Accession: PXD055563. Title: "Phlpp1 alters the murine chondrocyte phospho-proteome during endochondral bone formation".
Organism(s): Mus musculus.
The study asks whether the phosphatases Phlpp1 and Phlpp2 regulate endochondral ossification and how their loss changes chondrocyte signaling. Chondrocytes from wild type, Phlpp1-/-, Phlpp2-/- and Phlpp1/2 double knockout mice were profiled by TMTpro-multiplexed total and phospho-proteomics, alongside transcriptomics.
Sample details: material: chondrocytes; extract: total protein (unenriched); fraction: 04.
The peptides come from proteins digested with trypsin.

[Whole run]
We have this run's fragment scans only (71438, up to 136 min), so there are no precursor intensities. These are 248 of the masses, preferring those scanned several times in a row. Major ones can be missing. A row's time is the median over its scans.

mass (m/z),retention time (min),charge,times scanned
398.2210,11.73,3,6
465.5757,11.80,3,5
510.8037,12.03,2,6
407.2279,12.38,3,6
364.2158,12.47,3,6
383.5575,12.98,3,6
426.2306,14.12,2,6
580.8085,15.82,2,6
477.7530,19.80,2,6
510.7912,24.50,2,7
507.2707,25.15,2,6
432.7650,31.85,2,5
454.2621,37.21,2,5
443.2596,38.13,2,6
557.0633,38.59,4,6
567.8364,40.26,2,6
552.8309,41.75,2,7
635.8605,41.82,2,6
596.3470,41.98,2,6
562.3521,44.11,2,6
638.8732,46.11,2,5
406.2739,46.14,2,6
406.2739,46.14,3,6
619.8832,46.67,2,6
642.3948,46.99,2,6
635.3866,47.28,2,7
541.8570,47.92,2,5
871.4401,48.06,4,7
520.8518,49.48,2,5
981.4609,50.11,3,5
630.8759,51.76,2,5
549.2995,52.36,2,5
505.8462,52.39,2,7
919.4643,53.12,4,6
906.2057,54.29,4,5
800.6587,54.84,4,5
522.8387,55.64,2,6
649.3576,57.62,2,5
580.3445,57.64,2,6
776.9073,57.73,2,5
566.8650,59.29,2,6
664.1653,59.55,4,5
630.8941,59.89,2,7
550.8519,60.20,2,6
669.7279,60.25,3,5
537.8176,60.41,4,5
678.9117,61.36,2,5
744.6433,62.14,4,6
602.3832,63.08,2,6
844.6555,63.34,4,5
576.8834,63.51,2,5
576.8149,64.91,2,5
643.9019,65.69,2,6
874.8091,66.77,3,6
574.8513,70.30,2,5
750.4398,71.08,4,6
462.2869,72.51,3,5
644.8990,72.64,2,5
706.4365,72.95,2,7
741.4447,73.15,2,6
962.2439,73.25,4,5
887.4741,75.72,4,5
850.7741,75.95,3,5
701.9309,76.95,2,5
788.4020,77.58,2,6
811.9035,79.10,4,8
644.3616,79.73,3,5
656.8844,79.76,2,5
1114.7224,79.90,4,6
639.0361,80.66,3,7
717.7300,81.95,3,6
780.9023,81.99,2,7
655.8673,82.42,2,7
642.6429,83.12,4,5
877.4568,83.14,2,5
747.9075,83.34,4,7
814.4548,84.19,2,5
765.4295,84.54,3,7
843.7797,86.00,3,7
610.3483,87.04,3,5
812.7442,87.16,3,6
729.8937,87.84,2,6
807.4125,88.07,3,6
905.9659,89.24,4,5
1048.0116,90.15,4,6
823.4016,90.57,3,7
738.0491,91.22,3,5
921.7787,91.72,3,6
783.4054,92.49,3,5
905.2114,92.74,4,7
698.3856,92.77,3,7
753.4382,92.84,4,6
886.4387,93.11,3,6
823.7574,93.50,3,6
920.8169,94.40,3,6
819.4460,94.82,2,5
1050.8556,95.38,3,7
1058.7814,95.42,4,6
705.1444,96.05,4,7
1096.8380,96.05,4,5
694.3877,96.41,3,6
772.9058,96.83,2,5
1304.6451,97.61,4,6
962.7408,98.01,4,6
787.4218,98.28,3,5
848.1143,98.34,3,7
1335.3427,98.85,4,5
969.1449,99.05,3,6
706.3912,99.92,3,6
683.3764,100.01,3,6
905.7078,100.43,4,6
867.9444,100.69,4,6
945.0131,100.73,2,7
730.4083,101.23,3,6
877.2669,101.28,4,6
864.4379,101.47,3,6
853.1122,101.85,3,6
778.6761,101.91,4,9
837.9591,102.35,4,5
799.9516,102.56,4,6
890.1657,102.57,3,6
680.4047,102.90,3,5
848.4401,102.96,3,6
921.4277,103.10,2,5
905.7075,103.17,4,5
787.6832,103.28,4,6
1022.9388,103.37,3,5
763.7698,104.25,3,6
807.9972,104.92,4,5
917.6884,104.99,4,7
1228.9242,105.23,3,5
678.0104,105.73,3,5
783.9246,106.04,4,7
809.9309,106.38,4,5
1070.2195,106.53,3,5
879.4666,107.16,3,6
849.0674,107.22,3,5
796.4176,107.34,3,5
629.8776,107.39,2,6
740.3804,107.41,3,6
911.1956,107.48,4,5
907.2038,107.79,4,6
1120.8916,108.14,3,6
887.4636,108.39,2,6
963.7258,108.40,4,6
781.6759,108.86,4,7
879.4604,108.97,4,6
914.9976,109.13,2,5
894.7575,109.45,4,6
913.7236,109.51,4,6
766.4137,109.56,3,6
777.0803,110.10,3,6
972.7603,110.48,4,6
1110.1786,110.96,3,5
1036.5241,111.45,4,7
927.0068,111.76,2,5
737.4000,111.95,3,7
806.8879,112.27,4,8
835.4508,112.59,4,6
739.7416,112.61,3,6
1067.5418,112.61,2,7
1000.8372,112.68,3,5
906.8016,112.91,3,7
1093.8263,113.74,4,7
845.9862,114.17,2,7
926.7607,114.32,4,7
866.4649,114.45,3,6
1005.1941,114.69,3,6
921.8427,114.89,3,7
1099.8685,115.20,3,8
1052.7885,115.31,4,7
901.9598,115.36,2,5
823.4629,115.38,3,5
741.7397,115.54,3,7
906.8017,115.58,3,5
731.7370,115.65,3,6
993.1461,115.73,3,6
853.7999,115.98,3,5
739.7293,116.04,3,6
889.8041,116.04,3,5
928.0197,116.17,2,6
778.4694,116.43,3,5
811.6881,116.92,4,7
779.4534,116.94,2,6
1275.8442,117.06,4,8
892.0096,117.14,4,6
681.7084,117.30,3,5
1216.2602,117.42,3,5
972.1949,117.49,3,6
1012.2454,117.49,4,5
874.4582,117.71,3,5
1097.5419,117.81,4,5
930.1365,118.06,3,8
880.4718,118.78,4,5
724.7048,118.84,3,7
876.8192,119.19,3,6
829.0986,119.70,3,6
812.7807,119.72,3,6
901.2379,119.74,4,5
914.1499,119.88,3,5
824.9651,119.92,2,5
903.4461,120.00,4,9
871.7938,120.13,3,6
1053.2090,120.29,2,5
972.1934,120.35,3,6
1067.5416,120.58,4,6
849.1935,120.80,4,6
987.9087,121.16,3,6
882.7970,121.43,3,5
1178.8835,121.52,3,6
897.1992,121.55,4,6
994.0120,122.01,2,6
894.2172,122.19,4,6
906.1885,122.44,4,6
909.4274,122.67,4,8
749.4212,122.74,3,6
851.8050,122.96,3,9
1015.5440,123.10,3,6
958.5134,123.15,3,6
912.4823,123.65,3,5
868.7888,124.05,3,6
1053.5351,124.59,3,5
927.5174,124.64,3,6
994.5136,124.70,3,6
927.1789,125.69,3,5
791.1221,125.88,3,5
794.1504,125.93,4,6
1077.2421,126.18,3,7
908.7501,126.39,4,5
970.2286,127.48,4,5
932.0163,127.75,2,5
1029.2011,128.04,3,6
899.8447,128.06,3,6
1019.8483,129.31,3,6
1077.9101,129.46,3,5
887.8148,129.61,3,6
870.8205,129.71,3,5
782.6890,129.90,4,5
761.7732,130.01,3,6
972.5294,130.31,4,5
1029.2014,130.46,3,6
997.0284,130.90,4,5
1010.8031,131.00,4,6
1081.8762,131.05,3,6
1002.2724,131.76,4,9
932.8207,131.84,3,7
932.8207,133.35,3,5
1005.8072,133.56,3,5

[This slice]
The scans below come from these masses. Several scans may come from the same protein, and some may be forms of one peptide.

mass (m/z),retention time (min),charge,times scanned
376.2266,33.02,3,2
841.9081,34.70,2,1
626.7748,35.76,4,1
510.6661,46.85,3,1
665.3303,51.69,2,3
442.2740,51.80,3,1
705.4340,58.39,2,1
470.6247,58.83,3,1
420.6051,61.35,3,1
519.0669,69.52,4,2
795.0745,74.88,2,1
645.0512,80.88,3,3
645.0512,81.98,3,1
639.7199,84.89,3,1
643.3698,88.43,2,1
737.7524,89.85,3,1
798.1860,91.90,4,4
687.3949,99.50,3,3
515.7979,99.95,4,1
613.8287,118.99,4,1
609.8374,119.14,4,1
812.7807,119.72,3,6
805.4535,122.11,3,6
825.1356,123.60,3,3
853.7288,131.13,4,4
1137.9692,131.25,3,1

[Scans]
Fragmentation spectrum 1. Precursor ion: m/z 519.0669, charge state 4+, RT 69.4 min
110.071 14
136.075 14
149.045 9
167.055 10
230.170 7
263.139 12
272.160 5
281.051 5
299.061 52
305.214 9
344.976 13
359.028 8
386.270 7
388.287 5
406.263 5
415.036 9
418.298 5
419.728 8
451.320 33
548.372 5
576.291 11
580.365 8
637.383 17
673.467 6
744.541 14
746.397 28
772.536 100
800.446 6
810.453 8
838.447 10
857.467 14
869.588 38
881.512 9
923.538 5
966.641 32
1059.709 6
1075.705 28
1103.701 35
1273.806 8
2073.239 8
Shortlist:
1. [+304.2071]-RIVVPPHLGYGEK[+304.2071] - 0.99
What each peak is: imm(H) = 110.071 | imm(Y) = 136.075 | cleaved tag = 305.214 | b8+++ = 406.263 | y1 = 451.320 | y2 = 580.365 | y3 = 637.383 | b3 = 673.467 | a4 = 744.541 | b4 = 772.536 | y4 = 800.446 | y5 = 857.467 | b5 = 869.588 | b6 = 966.641 | a7 = 1075.705 | b7 = 1103.701 | b9 = 1273.806 | parent = 2073.239

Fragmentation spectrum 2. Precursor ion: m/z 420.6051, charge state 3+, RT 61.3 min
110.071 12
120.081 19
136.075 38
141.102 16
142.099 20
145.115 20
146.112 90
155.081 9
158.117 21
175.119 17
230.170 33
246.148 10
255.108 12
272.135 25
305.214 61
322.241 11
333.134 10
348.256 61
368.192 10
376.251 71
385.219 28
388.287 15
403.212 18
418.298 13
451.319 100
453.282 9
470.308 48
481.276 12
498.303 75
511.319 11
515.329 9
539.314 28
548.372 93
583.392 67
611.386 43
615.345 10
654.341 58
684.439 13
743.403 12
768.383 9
Shortlist:
1. RDLILTPK[+304.2071] - 0.50
2. RDLLLTPK[+304.2071] - 0.50
The sequence fits with Ile and with Leu.
What each peak is (first sequence): b2-NH3 = 255.108 | b2 = 272.135 | cleaved tag = 305.214 | b3-NH3 = 368.192 | b3 = 385.219 | y1 = 451.319 | a4 = 470.308 | b4-NH3 = 481.276 | b4 = 498.303 | y2 = 548.372 | a5 = 583.392 | b5 = 611.386

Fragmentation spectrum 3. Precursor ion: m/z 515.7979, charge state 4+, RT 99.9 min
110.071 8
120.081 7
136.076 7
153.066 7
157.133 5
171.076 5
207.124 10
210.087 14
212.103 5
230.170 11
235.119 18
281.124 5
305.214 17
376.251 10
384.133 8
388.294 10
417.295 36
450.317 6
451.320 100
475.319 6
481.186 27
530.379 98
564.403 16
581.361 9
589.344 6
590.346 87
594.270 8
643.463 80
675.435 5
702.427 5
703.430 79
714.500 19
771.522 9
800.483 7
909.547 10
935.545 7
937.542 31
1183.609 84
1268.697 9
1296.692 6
Shortlist:
1. [+304.2071]-AVDIPHMDIEALK[+304.2071] - 0.99
What each peak is: imm(H) = 110.071 | int PH-CO = 207.124 | int PH = 235.119 | cleaved tag = 305.214 | b1 = 376.251 | int HMD = 384.133 | y1 = 451.320 | b2 = 475.319 | int PHMD = 481.186 | y2 = 564.403 | b3 = 590.346 | int PHMDI = 594.270 | a4 = 675.435 | b4 = 703.430 | b5 = 800.483 | a6 = 909.547 | b6 = 937.542 | b8 = 1183.609 | a9 = 1268.697 | b9 = 1296.692

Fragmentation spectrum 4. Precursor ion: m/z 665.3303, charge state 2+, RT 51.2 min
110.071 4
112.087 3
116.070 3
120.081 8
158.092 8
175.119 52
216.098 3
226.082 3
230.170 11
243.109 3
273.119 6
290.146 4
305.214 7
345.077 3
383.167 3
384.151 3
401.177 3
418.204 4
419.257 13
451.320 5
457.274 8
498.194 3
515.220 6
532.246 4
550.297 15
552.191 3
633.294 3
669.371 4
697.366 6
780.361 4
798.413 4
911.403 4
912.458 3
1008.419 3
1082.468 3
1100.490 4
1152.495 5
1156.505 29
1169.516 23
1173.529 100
Shortlist:
1. [+304.2071]-NMFTNQDR - 0.99
What each peak is: imm(R-NH3) = 112.087 | imm(F) = 120.081 | y1-NH3 = 158.092 | y1 = 175.119 | y2-NH3 = 273.119 | y2 = 290.146 | cleaved tag = 305.214 | y3-NH3 = 401.177 | y3 = 418.204 | b1 = 419.257 | y4-NH3 = 515.220 | y4 = 532.246 | b2 = 550.297 | y5 = 633.294 | a3 = 669.371 | b3 = 697.366 | y6 = 780.361 | b4 = 798.413 | y7 = 911.403 | b5 = 912.458

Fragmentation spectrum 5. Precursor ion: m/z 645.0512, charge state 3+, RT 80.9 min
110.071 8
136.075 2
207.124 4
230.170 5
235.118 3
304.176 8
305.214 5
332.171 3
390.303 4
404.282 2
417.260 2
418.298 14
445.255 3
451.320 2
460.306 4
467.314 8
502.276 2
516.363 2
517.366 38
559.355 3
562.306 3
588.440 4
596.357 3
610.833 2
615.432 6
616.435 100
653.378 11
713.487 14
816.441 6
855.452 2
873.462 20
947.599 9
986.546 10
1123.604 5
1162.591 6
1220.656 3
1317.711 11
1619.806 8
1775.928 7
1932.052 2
Shortlist: unknown

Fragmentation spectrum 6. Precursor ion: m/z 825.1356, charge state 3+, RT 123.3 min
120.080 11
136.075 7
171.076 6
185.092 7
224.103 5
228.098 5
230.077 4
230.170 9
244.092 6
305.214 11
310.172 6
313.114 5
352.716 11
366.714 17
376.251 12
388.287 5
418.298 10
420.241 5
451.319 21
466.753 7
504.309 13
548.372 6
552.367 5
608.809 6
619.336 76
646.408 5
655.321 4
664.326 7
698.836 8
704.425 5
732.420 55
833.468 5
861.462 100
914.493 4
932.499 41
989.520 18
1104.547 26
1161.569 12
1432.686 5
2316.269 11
Shortlist: unknown

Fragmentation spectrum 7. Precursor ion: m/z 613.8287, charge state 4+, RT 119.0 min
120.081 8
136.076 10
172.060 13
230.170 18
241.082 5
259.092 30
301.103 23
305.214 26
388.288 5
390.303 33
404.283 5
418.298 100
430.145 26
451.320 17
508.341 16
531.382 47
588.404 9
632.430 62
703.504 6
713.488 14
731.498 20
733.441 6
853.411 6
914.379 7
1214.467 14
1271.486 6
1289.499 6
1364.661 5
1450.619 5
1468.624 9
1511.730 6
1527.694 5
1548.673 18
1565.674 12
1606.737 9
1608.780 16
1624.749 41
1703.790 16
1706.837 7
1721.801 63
Shortlist:
1. [+304.2071]-IITVPPFLAYGEEGDGK[+304.2071], carrying a calcium ion in place of two protons (+37.947 Da) at an undetermined site - 0.90
What each peak is: imm(F) = 120.081 | imm(Y) = 136.076 | cleaved tag = 305.214 | a1 = 390.303 | b1 = 418.298 | y1 = 451.320 | y2 = 508.341 | b2 = 531.382 | b3 = 632.430 | a4 = 703.504 | b4-H2O = 713.488 | b4 = 731.498 | y11 = 1527.694 | y12-H2O = 1606.737 | y12 = 1624.749 | y13-H2O = 1703.790 | y13 = 1721.801

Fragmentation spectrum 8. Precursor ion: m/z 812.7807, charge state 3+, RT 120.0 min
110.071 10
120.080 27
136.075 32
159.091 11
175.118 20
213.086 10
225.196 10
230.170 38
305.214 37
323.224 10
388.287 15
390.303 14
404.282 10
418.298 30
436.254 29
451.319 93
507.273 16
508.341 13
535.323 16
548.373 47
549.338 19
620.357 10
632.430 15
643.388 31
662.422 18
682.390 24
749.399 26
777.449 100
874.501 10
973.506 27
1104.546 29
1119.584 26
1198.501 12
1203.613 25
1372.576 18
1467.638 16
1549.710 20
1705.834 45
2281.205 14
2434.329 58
Shortlist:
1. [+304.2071]-IITVPPFLAYGEEGDGK[+304.2071] and a sodium ion in place of a proton (+21.982 Da), position not fixed by the fragments - 0.40
2. none of these - 0.60
What each peak is: imm(F) = 120.080 | imm(Y) = 136.075 | cleaved tag = 305.214 | a1 = 390.303 | b1 = 418.298 | y1 = 451.319 | y2 = 508.341 | b3 = 632.430 | y13 = 1705.834

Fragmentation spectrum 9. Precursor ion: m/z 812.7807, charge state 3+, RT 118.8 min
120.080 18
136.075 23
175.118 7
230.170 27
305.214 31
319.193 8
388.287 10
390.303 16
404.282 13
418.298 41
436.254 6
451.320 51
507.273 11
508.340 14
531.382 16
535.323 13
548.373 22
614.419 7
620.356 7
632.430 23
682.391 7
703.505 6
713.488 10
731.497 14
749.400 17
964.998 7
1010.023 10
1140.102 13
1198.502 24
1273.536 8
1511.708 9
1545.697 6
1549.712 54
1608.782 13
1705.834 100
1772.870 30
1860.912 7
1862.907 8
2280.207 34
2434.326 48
Relative to scan 7, this peptide measures about 15.97 Da lighter. Recurring here: that scan's b1, b2, b3, b4, y1 and y2. Moved by the same mass: scan 7's y12 to 1608.782, y13 to 1705.834.
Shortlist:
1. [+304.2071]-IITVPPFLAYGEEGDGK[+304.2071] plus a sodium ion in place of a proton (+21.982 Da), site not determined - 0.90
What each peak is: imm(F) = 120.080 | imm(Y) = 136.075 | cleaved tag = 305.214 | a1 = 390.303 | b1 = 418.298 | y1 = 451.320 | y2 = 508.340 | b2 = 531.382 | b3-H2O = 614.419 | b3 = 632.430 | a4 = 703.505 | b4-H2O = 713.488 | b4 = 731.497 | y16++ = 1010.023 | y12 = 1608.782 | y13 = 1705.834

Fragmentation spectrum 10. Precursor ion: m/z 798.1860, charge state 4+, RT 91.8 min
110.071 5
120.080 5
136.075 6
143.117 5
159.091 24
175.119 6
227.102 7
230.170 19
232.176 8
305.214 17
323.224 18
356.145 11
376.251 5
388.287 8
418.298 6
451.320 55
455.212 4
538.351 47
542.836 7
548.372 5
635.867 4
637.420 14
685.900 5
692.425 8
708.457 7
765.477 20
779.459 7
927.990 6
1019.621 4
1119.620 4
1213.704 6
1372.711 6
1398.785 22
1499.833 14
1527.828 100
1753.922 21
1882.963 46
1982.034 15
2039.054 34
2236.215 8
Shortlist:
1. [+304.2071]-AFK[+304.2071]EEGQEPEEVGISWGAVSK[+304.2071] - 0.99
What each peak is: imm(F) = 120.080 | imm(W) = 159.091 | int EP = 227.102 | cleaved tag = 305.214 | int EPE = 356.145 | b1 = 376.251 | y1 = 451.320 | int PEEV = 455.212 | y2 = 538.351 | b4++ = 542.836 | b6++ = 635.867 | y3 = 637.420 | y4 = 708.457 | y5 = 765.477 | b5 = 1213.704 | b7 = 1398.785 | a8 = 1499.833 | b8 = 1527.828 | b10 = 1753.922 | b11 = 1882.963 | b12 = 1982.034 | b13 = 2039.054

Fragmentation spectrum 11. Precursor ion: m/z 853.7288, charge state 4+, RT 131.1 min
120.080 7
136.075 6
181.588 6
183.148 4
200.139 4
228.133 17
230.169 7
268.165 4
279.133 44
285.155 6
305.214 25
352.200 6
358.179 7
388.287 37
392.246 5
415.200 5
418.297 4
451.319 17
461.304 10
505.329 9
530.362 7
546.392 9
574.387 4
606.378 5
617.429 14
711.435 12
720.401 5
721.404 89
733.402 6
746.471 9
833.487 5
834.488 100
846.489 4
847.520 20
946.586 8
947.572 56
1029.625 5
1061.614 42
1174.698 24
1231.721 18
Shortlist:
1. [+304.2071]-SITDIINIGIGGSDLGPLM[+15.9949]VTEALK[+304.2071]PY - 0.80
2. [+304.2071]-SITDIINIGIGGSDLGP[+15.9949]LMVTEALK[+304.2071]PY - 0.10
These differ only in where the modification sits.
What each peak is (first sequence): imm(Y) = 136.075 | int IN-CO = 200.139 | int IN = 228.133 | int LGP = 268.165 | y2 = 279.133 | int NIG = 285.155 | cleaved tag = 305.214 | int PLM[+15.9949] = 358.179 | b1 = 392.246 | int GPLM[+15.9949] = 415.200 | b2 = 505.329 | int K[+304.2071]P = 530.362 | int LK[+304.2071] = 546.392 | b3 = 606.378 | int ALK[+304.2071] = 617.429 | y3 = 711.435 | b4 = 721.404 | int EALK[+304.2071] = 746.471 | b5 = 834.488 | b6 = 947.572 | b7 = 1061.614 | b8 = 1174.698 | b9 = 1231.721

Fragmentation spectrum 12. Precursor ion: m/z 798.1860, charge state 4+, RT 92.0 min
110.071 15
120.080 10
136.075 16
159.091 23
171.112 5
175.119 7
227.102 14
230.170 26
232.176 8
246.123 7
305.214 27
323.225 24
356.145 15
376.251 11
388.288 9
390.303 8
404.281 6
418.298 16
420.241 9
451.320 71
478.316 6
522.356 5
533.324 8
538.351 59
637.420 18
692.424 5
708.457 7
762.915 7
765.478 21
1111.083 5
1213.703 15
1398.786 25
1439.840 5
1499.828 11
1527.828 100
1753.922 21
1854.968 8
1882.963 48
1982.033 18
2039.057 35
The same precursor as scan 10 and at about the same time. Recurring here: that scan's b11, b12, b13, y1, y2, y3, y4 and y5.
Shortlist:
1. [+304.2071]-AFK[+304.2071]EEGQEPEEVGISWGAVSK[+304.2071] - 0.99
What each peak is: imm(F) = 120.080 | imm(W) = 159.091 | int GI = 171.112 | int EP = 227.102 | cleaved tag = 305.214 | int EPE = 356.145 | b1 = 376.251 | y1 = 451.320 | b3++ = 478.316 | y2 = 538.351 | y3 = 637.420 | y4 = 708.457 | y5 = 765.478 | b15-H2O++ = 1111.083 | b5 = 1213.703 | b7 = 1398.786 | a8 = 1499.828 | b8 = 1527.828 | b10 = 1753.922 | a11 = 1854.968 | b11 = 1882.963 | b12 = 1982.033 | b13 = 2039.057

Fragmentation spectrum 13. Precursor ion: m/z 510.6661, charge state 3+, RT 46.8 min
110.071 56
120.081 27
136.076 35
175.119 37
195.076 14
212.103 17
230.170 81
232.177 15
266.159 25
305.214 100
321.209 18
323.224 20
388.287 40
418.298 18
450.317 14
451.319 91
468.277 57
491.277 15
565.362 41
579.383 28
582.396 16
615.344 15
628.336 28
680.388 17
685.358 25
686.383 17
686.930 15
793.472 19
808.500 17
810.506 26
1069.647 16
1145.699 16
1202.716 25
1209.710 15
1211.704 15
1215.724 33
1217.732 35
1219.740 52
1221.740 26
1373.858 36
Shortlist: none found

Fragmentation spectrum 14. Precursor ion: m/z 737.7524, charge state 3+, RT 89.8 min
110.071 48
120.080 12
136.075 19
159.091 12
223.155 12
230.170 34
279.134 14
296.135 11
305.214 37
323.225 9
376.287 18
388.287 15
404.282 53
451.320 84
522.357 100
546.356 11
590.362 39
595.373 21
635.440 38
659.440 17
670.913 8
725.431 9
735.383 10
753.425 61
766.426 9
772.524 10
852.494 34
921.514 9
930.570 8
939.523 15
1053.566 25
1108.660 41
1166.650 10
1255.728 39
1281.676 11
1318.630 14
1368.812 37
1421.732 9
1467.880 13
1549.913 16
Shortlist: no confident match

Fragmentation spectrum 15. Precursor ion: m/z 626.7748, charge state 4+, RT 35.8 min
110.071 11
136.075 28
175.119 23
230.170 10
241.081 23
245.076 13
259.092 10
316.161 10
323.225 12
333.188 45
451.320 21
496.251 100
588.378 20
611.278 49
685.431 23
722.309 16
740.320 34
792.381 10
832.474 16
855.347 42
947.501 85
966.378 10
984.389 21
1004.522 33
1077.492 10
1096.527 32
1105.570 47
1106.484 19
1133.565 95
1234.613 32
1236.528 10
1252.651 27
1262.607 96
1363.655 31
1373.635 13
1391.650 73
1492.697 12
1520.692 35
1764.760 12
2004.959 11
Shortlist:
1. [+304.2071]-RFSHDGEEEEEDEDYGTR - 0.99
What each peak is: imm(H) = 110.071 | imm(Y) = 136.075 | y1 = 175.119 | int EE-H2O = 241.081 | int ED = 245.076 | int EE = 259.092 | y3-NH3 = 316.161 | y3 = 333.188 | y4 = 496.251 | y5 = 611.278 | y6-H2O = 722.309 | y6 = 740.320 | b4 = 832.474 | y7 = 855.347 | b5 = 947.501 | y8-H2O = 966.378 | y8 = 984.389 | b6 = 1004.522 | a7 = 1105.570 | b7 = 1133.565 | a8 = 1234.613 | b8 = 1262.607 | a9 = 1363.655 | b9-H2O = 1373.635 | b9 = 1391.650 | a10 = 1492.697 | b10 = 1520.692 | b12 = 1764.760

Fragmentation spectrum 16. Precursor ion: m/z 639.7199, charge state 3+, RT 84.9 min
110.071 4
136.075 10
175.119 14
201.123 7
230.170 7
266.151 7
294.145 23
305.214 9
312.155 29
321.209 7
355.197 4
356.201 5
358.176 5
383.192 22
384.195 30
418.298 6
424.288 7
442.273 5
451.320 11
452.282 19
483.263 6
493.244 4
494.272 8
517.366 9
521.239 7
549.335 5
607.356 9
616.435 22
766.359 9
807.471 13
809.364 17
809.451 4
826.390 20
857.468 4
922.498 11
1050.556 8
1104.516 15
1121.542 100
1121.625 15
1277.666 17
Compared with scan 1, this peptide measures about 156.10 Da lighter. The peaks in common include that scan's y1 and y5. Moved by the same mass: that scan's b3 to 517.366 (b2 here), b4 to 616.435 (b3 here).
Shortlist:
1. [+304.2071]-IVVPPHLGYGEK[+304.2071] - 0.90
What each peak is: imm(H) = 110.071 | imm(Y) = 136.075 | cleaved tag = 305.214 | b1 = 418.298 | y1 = 451.320 | b2 = 517.366 | b3 = 616.435 | y5 = 857.468

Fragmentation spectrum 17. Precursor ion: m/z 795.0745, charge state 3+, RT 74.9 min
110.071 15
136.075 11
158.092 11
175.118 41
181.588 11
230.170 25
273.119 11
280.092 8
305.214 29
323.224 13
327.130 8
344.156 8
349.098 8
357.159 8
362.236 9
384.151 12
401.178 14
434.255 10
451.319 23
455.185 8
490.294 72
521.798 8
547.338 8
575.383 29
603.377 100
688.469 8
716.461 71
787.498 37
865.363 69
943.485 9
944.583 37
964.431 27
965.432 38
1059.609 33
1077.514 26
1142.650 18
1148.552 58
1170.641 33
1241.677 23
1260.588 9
Shortlist:
1. [+304.2071]-GQLIAGM[+15.9949]DQALVGMC[+57.0215]VNER isolated at M+1 - 0.90
What each peak is: y1-NH3 = 158.092 | y1 = 175.118 | cleaved tag = 305.214 | int GMC[+57.0215] = 349.098 | b1 = 362.236 | y3-NH3 = 401.178 | b2 = 490.294 | a3 = 575.383 | b3 = 603.377 | a4 = 688.469 | b4 = 716.461 | b5 = 787.498 | y7 = 865.363 | y8 = 964.431 | y8 iso1 = 965.432 | y9 = 1077.514 | y10 = 1148.552 | b9-CH4SO = 1170.641 | b10-CH4SO = 1241.677

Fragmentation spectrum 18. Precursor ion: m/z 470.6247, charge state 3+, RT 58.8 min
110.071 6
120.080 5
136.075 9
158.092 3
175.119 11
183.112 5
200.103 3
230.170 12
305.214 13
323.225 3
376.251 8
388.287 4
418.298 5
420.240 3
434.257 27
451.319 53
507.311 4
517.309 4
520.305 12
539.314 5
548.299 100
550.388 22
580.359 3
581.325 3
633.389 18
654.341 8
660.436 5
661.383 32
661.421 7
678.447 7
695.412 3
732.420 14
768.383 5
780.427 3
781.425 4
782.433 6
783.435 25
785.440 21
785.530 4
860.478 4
Shortlist:
1. [+304.2071]-ENIAQVK[+304.2071] - 0.99
What each peak is: int AQ = 200.103 | cleaved tag = 305.214 | b1 = 434.257 | y1 = 451.319 | a2 = 520.305 | b2 = 548.299 | y2 = 550.388 | a3 = 633.389 | y3-H2O = 660.436 | b3 = 661.383 | y3-NH3 = 661.421 | y3 = 678.447 | b4 = 732.420 | b5 = 860.478

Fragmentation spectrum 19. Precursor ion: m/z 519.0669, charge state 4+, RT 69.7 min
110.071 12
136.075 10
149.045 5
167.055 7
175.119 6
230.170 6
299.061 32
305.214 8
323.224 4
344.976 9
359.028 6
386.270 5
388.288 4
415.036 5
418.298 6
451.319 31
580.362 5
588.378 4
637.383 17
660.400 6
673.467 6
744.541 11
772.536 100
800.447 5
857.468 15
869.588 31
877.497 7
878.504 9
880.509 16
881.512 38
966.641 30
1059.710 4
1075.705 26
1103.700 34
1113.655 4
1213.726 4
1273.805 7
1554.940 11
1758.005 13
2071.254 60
Same precursor as scan 1 and at about the same time. Recurring here: scan 1's b6, b7, b9, y1, y2, y3, y4 and y5.
Shortlist:
1. [+304.2071]-RIVVPPHLGYGEK[+304.2071] - 0.99
What each peak is: imm(H) = 110.071 | imm(Y) = 136.075 | cleaved tag = 305.214 | y1 = 451.319 | y2 = 580.362 | y3 = 637.383 | b3 = 673.467 | a4 = 744.541 | b4 = 772.536 | y4 = 800.447 | y5 = 857.468 | b5 = 869.588 | b6 = 966.641 | a7 = 1075.705 | b7 = 1103.700 | b9 = 1273.805

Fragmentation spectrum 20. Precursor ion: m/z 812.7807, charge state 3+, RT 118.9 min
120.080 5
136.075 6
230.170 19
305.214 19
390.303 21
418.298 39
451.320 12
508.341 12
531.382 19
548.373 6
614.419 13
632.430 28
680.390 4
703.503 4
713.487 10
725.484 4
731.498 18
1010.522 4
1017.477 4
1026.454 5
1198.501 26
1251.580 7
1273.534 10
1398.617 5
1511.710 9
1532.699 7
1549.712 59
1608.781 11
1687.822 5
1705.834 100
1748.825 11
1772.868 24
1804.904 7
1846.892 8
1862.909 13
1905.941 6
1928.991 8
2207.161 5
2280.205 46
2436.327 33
Same precursor as scan 9 and at about the same time. A modification may sit on another residue here, which would move the fragments between the two sites. The peaks in common include that scan's b1, b2, b3, b4, y1, y2, y12 and y13.
Shortlist:
1. [+304.2071]-IITVPPFLAYGEEGDGK[+304.2071] with a sodium ion in place of a proton (+21.982 Da); the site is not settled - 0.90
What each peak is: imm(F) = 120.080 | imm(Y) = 136.075 | cleaved tag = 305.214 | a1 = 390.303 | b1 = 418.298 | y1 = 451.320 | y2 = 508.341 | b2 = 531.382 | b3-H2O = 614.419 | b3 = 632.430 | y4 = 680.390 | a4 = 703.503 | b4-H2O = 713.487 | b4 = 731.498 | y7 = 1017.477 | y9 = 1251.580 | y12 = 1608.781 | y13-H2O = 1687.822 | y13 = 1705.834 | y14 = 1804.904 | y15 = 1905.941 | b15 = 1928.991 | parent = 2436.327

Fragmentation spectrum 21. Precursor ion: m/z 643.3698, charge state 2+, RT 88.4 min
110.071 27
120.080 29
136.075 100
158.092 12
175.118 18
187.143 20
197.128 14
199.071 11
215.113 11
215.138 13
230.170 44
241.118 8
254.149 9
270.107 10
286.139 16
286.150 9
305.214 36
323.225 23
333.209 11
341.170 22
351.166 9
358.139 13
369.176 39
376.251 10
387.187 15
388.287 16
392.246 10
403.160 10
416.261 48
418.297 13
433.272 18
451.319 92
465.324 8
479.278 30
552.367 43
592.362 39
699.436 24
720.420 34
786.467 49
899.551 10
Shortlist:
1. DGLTISFTK[+304.2071] - 0.99
What each peak is: imm(F) = 120.080 | b3 = 286.139 | cleaved tag = 305.214 | b4-H2O = 369.176 | b4 = 387.187 | y1 = 451.319 | y2 = 552.367 | y3 = 699.436 | y4 = 786.467 | y5 = 899.551

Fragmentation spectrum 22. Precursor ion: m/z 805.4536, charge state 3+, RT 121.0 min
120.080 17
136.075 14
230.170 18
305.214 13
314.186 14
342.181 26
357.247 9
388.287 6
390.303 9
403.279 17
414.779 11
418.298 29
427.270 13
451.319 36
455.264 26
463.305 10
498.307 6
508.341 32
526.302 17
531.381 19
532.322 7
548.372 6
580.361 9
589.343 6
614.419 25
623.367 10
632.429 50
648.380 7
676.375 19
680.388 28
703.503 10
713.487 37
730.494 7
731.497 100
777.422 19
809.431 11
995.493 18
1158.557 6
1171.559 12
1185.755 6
Relative to scan 9, the neutral mass is about 21.98 Da lighter. Recurring here: that scan's b1, b2, b3, b4, y1 and y2.
Shortlist:
1. [+304.2071]-IITVPPFLAYGEEGDGK[+304.2071] - 0.99
What each peak is: imm(F) = 120.080 | imm(Y) = 136.075 | cleaved tag = 305.214 | int PPF = 342.181 | a1 = 390.303 | b1 = 418.298 | y1 = 451.319 | int PPFL = 455.264 | y2 = 508.341 | int PPFLA = 526.302 | b2 = 531.381 | b3-H2O = 614.419 | y3 = 623.367 | b3 = 632.429 | y4 = 680.388 | a4 = 703.503 | b4-H2O = 713.487 | b4 = 731.497 | y5 = 809.431 | y7 = 995.493 | y8 = 1158.557 | b8 = 1185.755

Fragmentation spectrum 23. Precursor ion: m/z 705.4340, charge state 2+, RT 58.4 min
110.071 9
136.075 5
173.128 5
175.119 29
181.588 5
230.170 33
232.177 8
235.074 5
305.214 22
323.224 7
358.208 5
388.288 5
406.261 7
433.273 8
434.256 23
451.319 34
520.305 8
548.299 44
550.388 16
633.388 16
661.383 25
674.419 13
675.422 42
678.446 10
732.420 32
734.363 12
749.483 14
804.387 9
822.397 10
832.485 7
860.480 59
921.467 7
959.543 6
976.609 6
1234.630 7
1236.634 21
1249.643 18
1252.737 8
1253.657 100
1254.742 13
Same neutral mass as scan 18, at another charge and at about the same time. Recurring here: scan 18's b1, b2, b3, b4, b5, y1, y2 and y3.
Shortlist:
1. [+304.2071]-ENIAQVK[+304.2071] - 0.99
What each peak is: cleaved tag = 305.214 | a1 = 406.261 | b1 = 434.256 | y1 = 451.319 | a2 = 520.305 | b2 = 548.299 | y2 = 550.388 | a3 = 633.388 | b3 = 661.383 | y3 = 678.446 | b4 = 732.420 | y4 = 749.483 | a5 = 832.485 | b5 = 860.480 | b6 = 959.543 | y6 = 976.609

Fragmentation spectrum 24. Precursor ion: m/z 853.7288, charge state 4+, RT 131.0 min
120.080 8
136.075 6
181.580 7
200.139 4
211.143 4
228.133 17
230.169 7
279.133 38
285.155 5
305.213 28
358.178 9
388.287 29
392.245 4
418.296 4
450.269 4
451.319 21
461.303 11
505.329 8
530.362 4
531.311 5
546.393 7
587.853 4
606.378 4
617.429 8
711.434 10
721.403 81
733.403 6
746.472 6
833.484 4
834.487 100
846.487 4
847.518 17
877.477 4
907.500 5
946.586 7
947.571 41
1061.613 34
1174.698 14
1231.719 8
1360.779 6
Shortlist:
1. [+304.2071]-SITDIINIGIGGSDLGPLM[+15.9949]VTEALK[+304.2071]PY - 0.80
2. [+304.2071]-SITDIINIGIGGSDLGP[+15.9949]LMVTEALK[+304.2071]PY - 0.10
These differ only in where the modification sits.
What each peak is (first sequence): imm(Y) = 136.075 | int IN-CO = 200.139 | int PL = 211.143 | int IN = 228.133 | y2 = 279.133 | int NIG = 285.155 | cleaved tag = 305.213 | int PLM[+15.9949] = 358.178 | b1 = 392.245 | b2 = 505.329 | int K[+304.2071]P = 530.362 | int LK[+304.2071] = 546.393 | b3 = 606.378 | int ALK[+304.2071] = 617.429 | y3 = 711.434 | b4 = 721.403 | int EALK[+304.2071] = 746.472 | b5 = 834.487 | b6 = 947.571 | b7 = 1061.613 | b8 = 1174.698 | b9 = 1231.719

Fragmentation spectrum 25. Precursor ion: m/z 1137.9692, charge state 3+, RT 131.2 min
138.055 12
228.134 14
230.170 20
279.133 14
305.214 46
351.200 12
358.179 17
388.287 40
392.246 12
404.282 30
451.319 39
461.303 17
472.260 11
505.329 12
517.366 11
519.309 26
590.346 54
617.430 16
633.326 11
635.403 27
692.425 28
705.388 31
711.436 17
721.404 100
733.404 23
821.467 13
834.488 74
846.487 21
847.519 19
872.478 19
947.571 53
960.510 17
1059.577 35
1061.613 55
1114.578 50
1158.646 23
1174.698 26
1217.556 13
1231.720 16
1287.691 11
Shortlist:
1. [+304.2071]-SITDIINIGIGGSDLGPLM[+15.9949]VTEALK[+304.2071]PY - 0.75
2. [+304.2071]-SITDIINIGIGGSDLGP[+15.9949]LMVTEALK[+304.2071]PY - 0.15
These differ only in where the modification sits.
What each peak is (first sequence): int GIG = 228.134 | y2 = 279.133 | cleaved tag = 305.214 | int PLM[+15.9949] = 358.179 | b1 = 392.246 | b2 = 505.329 | int ALK[+304.2071] = 617.430 | y3 = 711.436 | b4 = 721.404 | b5 = 834.488 | b6 = 947.571 | b7 = 1061.613 | b8 = 1174.698 | b9 = 1231.720

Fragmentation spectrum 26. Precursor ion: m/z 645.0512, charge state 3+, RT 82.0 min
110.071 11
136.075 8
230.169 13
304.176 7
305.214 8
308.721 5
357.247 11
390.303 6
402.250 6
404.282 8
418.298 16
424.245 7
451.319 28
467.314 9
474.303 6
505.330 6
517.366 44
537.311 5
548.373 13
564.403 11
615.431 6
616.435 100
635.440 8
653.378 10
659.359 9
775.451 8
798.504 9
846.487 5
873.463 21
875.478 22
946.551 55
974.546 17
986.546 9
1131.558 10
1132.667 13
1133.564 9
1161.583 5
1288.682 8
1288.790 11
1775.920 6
Shortlist: unidentified

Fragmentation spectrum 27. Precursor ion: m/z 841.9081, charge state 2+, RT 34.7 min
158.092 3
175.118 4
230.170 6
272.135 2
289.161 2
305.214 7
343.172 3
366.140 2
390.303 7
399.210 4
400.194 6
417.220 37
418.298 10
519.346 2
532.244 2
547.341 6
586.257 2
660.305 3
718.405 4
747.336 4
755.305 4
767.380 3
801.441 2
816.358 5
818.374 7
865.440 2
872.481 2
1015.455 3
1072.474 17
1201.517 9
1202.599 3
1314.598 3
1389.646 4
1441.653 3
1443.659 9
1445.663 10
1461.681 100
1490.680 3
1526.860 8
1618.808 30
Shortlist:
1. [+304.2071]-LEGGGM[+15.9949]ASQDQGGR - 0.99
What each peak is: y1-NH3 = 158.092 | y1 = 175.118 | y3-NH3 = 272.135 | y3 = 289.161 | cleaved tag = 305.214 | a1 = 390.303 | y4-H2O = 399.210 | y4-NH3 = 400.194 | y4 = 417.220 | b1 = 418.298 | a2 = 519.346 | y5 = 532.244 | b2 = 547.341 | y6 = 660.305 | b5 = 718.405 | y7 = 747.336 | b6-CH4SO = 801.441 | y8 = 818.374 | b6 = 865.440 | b7-CH4SO = 872.481 | y11-CH4SO = 1015.455 | y12-CH4SO = 1072.474 | y13-CH4SO = 1201.517 | b10-CH4SO = 1202.599 | b13-H2O = 1490.680

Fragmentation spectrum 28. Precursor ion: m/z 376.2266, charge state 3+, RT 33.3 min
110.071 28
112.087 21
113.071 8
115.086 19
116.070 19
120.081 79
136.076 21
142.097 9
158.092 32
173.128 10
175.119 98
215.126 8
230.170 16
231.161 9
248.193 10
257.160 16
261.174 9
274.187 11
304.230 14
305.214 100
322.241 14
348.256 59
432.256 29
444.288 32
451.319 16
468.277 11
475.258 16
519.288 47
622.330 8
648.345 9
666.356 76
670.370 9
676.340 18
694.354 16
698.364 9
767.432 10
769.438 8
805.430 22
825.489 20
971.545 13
Shortlist:
1. [+304.2071]-RFSGTVR - 0.98
What each peak is: imm(R-NH3) = 112.087 | imm(F) = 120.081 | y1-NH3 = 158.092 | y1 = 175.119 | b1++ = 231.161 | y2-NH3 = 257.160 | y2 = 274.187 | cleaved tag = 305.214 | y4 = 432.256 | y5 = 519.288 | y6-H2O = 648.345 | y6 = 666.356

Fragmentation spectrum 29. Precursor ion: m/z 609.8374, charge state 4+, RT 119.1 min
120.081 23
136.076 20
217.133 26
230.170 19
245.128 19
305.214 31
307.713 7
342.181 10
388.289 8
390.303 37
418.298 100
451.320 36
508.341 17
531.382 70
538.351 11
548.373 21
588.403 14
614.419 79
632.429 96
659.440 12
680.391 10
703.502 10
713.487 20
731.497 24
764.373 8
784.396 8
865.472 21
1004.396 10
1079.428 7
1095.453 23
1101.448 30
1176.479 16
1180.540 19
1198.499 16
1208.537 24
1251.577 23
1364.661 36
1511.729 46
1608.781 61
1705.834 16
Same neutral mass as scan 9, in a different charge state and at about the same time. A modification may sit on another residue here, which would move the fragments between the two sites. The peaks in common include that scan's b1, b2, b3, b4, y1, y2, y12 and y13.
Shortlist:
1. [+304.2071]-IITVPPFLAYGEEGDGK[+304.2071] with a sodium ion in place of a proton (+21.982 Da) (unlocalised) - 0.90
What each peak is: imm(F) = 120.081 | imm(Y) = 136.076 | int PF-CO = 217.133 | int PF = 245.128 | cleaved tag = 305.214 | int PPF = 342.181 | a1 = 390.303 | b1 = 418.298 | y1 = 451.320 | y2 = 508.341 | b2 = 531.382 | b3-H2O = 614.419 | b3 = 632.429 | a4 = 703.502 | b4-H2O = 713.487 | b4 = 731.497 | y8 = 1180.540 | y9 = 1251.577 | y10 = 1364.661 | y11 = 1511.729 | y12 = 1608.781 | y13 = 1705.834

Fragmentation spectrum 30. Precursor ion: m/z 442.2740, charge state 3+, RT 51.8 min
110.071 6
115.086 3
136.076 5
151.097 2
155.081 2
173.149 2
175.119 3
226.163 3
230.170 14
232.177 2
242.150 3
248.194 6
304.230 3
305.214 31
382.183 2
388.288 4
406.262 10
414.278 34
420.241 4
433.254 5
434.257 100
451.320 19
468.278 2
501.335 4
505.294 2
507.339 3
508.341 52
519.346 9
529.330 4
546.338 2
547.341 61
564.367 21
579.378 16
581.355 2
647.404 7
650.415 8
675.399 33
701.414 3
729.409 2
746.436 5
Shortlist:
1. [+304.2071]-ELQAAGK[+304.2071] - 0.99
What each peak is: y1++ = 226.163 | int LQ = 242.150 | cleaved tag = 305.214 | a1 = 406.262 | b1 = 434.257 | y1 = 451.320 | y2 = 508.341 | a2 = 519.346 | b2-H2O = 529.330 | b2 = 547.341 | y3 = 579.378 | a3 = 647.404 | y4 = 650.415 | b3 = 675.399 | b4-NH3 = 729.409 | b4 = 746.436

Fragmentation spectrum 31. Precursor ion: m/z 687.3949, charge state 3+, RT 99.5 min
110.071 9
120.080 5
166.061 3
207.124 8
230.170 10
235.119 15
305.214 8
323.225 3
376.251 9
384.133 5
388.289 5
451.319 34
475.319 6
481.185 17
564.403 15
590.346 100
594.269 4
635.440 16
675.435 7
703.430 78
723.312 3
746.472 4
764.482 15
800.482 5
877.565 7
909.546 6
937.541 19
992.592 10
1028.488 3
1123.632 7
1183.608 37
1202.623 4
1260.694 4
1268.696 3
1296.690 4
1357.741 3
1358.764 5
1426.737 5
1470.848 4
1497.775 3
Same neutral mass as scan 3, in a different charge state and at about the same time. Shared peaks include that scan's b3, b4, b5, b6, b8, b9, y1 and y2.
Shortlist:
1. [+304.2071]-AVDIPHMDIEALK[+304.2071] - 0.99
What each peak is: imm(H) = 110.071 | int PH-CO = 207.124 | int PH = 235.119 | cleaved tag = 305.214 | b1 = 376.251 | int HMD = 384.133 | y1 = 451.319 | b2 = 475.319 | int PHMD = 481.185 | y2 = 564.403 | b3 = 590.346 | int PHMDI = 594.269 | y3 = 635.440 | a4 = 675.435 | b4 = 703.430 | int PHMDIE = 723.312 | y4-H2O = 746.472 | y4 = 764.482 | b5 = 800.482 | y5 = 877.565 | a6 = 909.546 | b6 = 937.541 | y6 = 992.592 | y7 = 1123.632 | b8 = 1183.608 | y8 = 1260.694 | a9 = 1268.696 | b9 = 1296.690 | y9 = 1357.741

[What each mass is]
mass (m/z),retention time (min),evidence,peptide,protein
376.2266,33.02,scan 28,[+304.2071]-RFSGTVR,Rpl10a
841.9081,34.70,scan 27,[+304.2071]-LEGGGM[+15.9949]ASQDQGGR,Safb2
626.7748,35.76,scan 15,[+304.2071]-RFSHDGEEEEEDEDYGTR,Zc3h14
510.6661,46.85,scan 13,no label,-
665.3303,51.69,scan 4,[+304.2071]-NMFTNQDR,Fkbp9
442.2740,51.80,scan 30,[+304.2071]-ELQAAGK[+304.2071],Gpi
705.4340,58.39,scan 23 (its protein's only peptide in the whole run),[+304.2071]-ENIAQVK[+304.2071],Susd5 (rests on one peptide)
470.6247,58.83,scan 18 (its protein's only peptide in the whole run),[+304.2071]-ENIAQVK[+304.2071],Susd5 (rests on one peptide)
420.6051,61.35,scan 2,RDLILTPK[+304.2071] (I or L uncertain),Myo1e (or a close relative)
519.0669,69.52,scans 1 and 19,[+304.2071]-RIVVPPHLGYGEK[+304.2071],Fkbp9
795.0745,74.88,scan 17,[+304.2071]-GQLIAGM[+15.9949]DQALVGMC[+57.0215]VNER isolated at M+1,Fkbp9
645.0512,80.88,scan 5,no label,-
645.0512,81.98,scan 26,no label,-
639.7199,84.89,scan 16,[+304.2071]-IVVPPHLGYGEK[+304.2071],Fkbp9
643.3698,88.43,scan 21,DGLTISFTK[+304.2071],Usp9x
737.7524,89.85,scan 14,no label,-
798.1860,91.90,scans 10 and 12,[+304.2071]-AFK[+304.2071]EEGQEPEEVGISWGAVSK[+304.2071],Safb2
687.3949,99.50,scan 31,[+304.2071]-AVDIPHMDIEALK[+304.2071],Rpl10a
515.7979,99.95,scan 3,[+304.2071]-AVDIPHMDIEALK[+304.2071],Rpl10a
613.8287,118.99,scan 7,[+304.2071]-IITVPPFLAYGEEGDGK[+304.2071] with a calcium ion in place of two protons (+37.947 Da); the site is not settled,Fkbp9
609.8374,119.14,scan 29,[+304.2071]-IITVPPFLAYGEEGDGK[+304.2071] with a sodium ion in place of a proton (+21.982 Da); the site is not settled,Fkbp9
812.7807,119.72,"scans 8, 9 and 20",[+304.2071]-IITVPPFLAYGEEGDGK[+304.2071] with a sodium ion in place of a proton (+21.982 Da); the site is not settled,Fkbp9
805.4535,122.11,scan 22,[+304.2071]-IITVPPFLAYGEEGDGK[+304.2071],Fkbp9
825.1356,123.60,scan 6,no label,-
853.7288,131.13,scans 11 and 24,[+304.2071]-SITDIINIGIGGSDLGPLM[+15.9949]VTEALK[+304.2071]PY (site uncertain),Gpi
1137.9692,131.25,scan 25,[+304.2071]-SITDIINIGIGGSDLGPLM[+15.9949]VTEALK[+304.2071]PY (site uncertain),Gpi

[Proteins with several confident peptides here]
- Scans 1, 4, 7, 9, 16, 17, 19, 20, 22 and 29: 5 peptides of Peptidyl-prolyl cis-trans isomerase FKBP9 (Fkbp9, Q9Z247). These scans cover residues 88-106, 220-236, 332-344 and 540-547 of its 570 residues. Scan 8 may belong here too.
- Scans 3, 28 and 31: 2 peptides of Large ribosomal subunit protein uL1 (Rpl10a, P53026). These scans cover residues 48-54 and 79-91 of its 217 residues.
- Scans 10, 12 and 27: 2 peptides of Scaffold attachment factor B2 (Safb2, Q80YR5). These scans cover residues 58-78 and 964-977 of its 991 residues.
- Scans 11, 24, 25 and 30: 2 peptides of Glucose-6-phosphate isomerase (Gpi, P06745). These scans cover residues 148-174 and 448-454 of its 558 residues.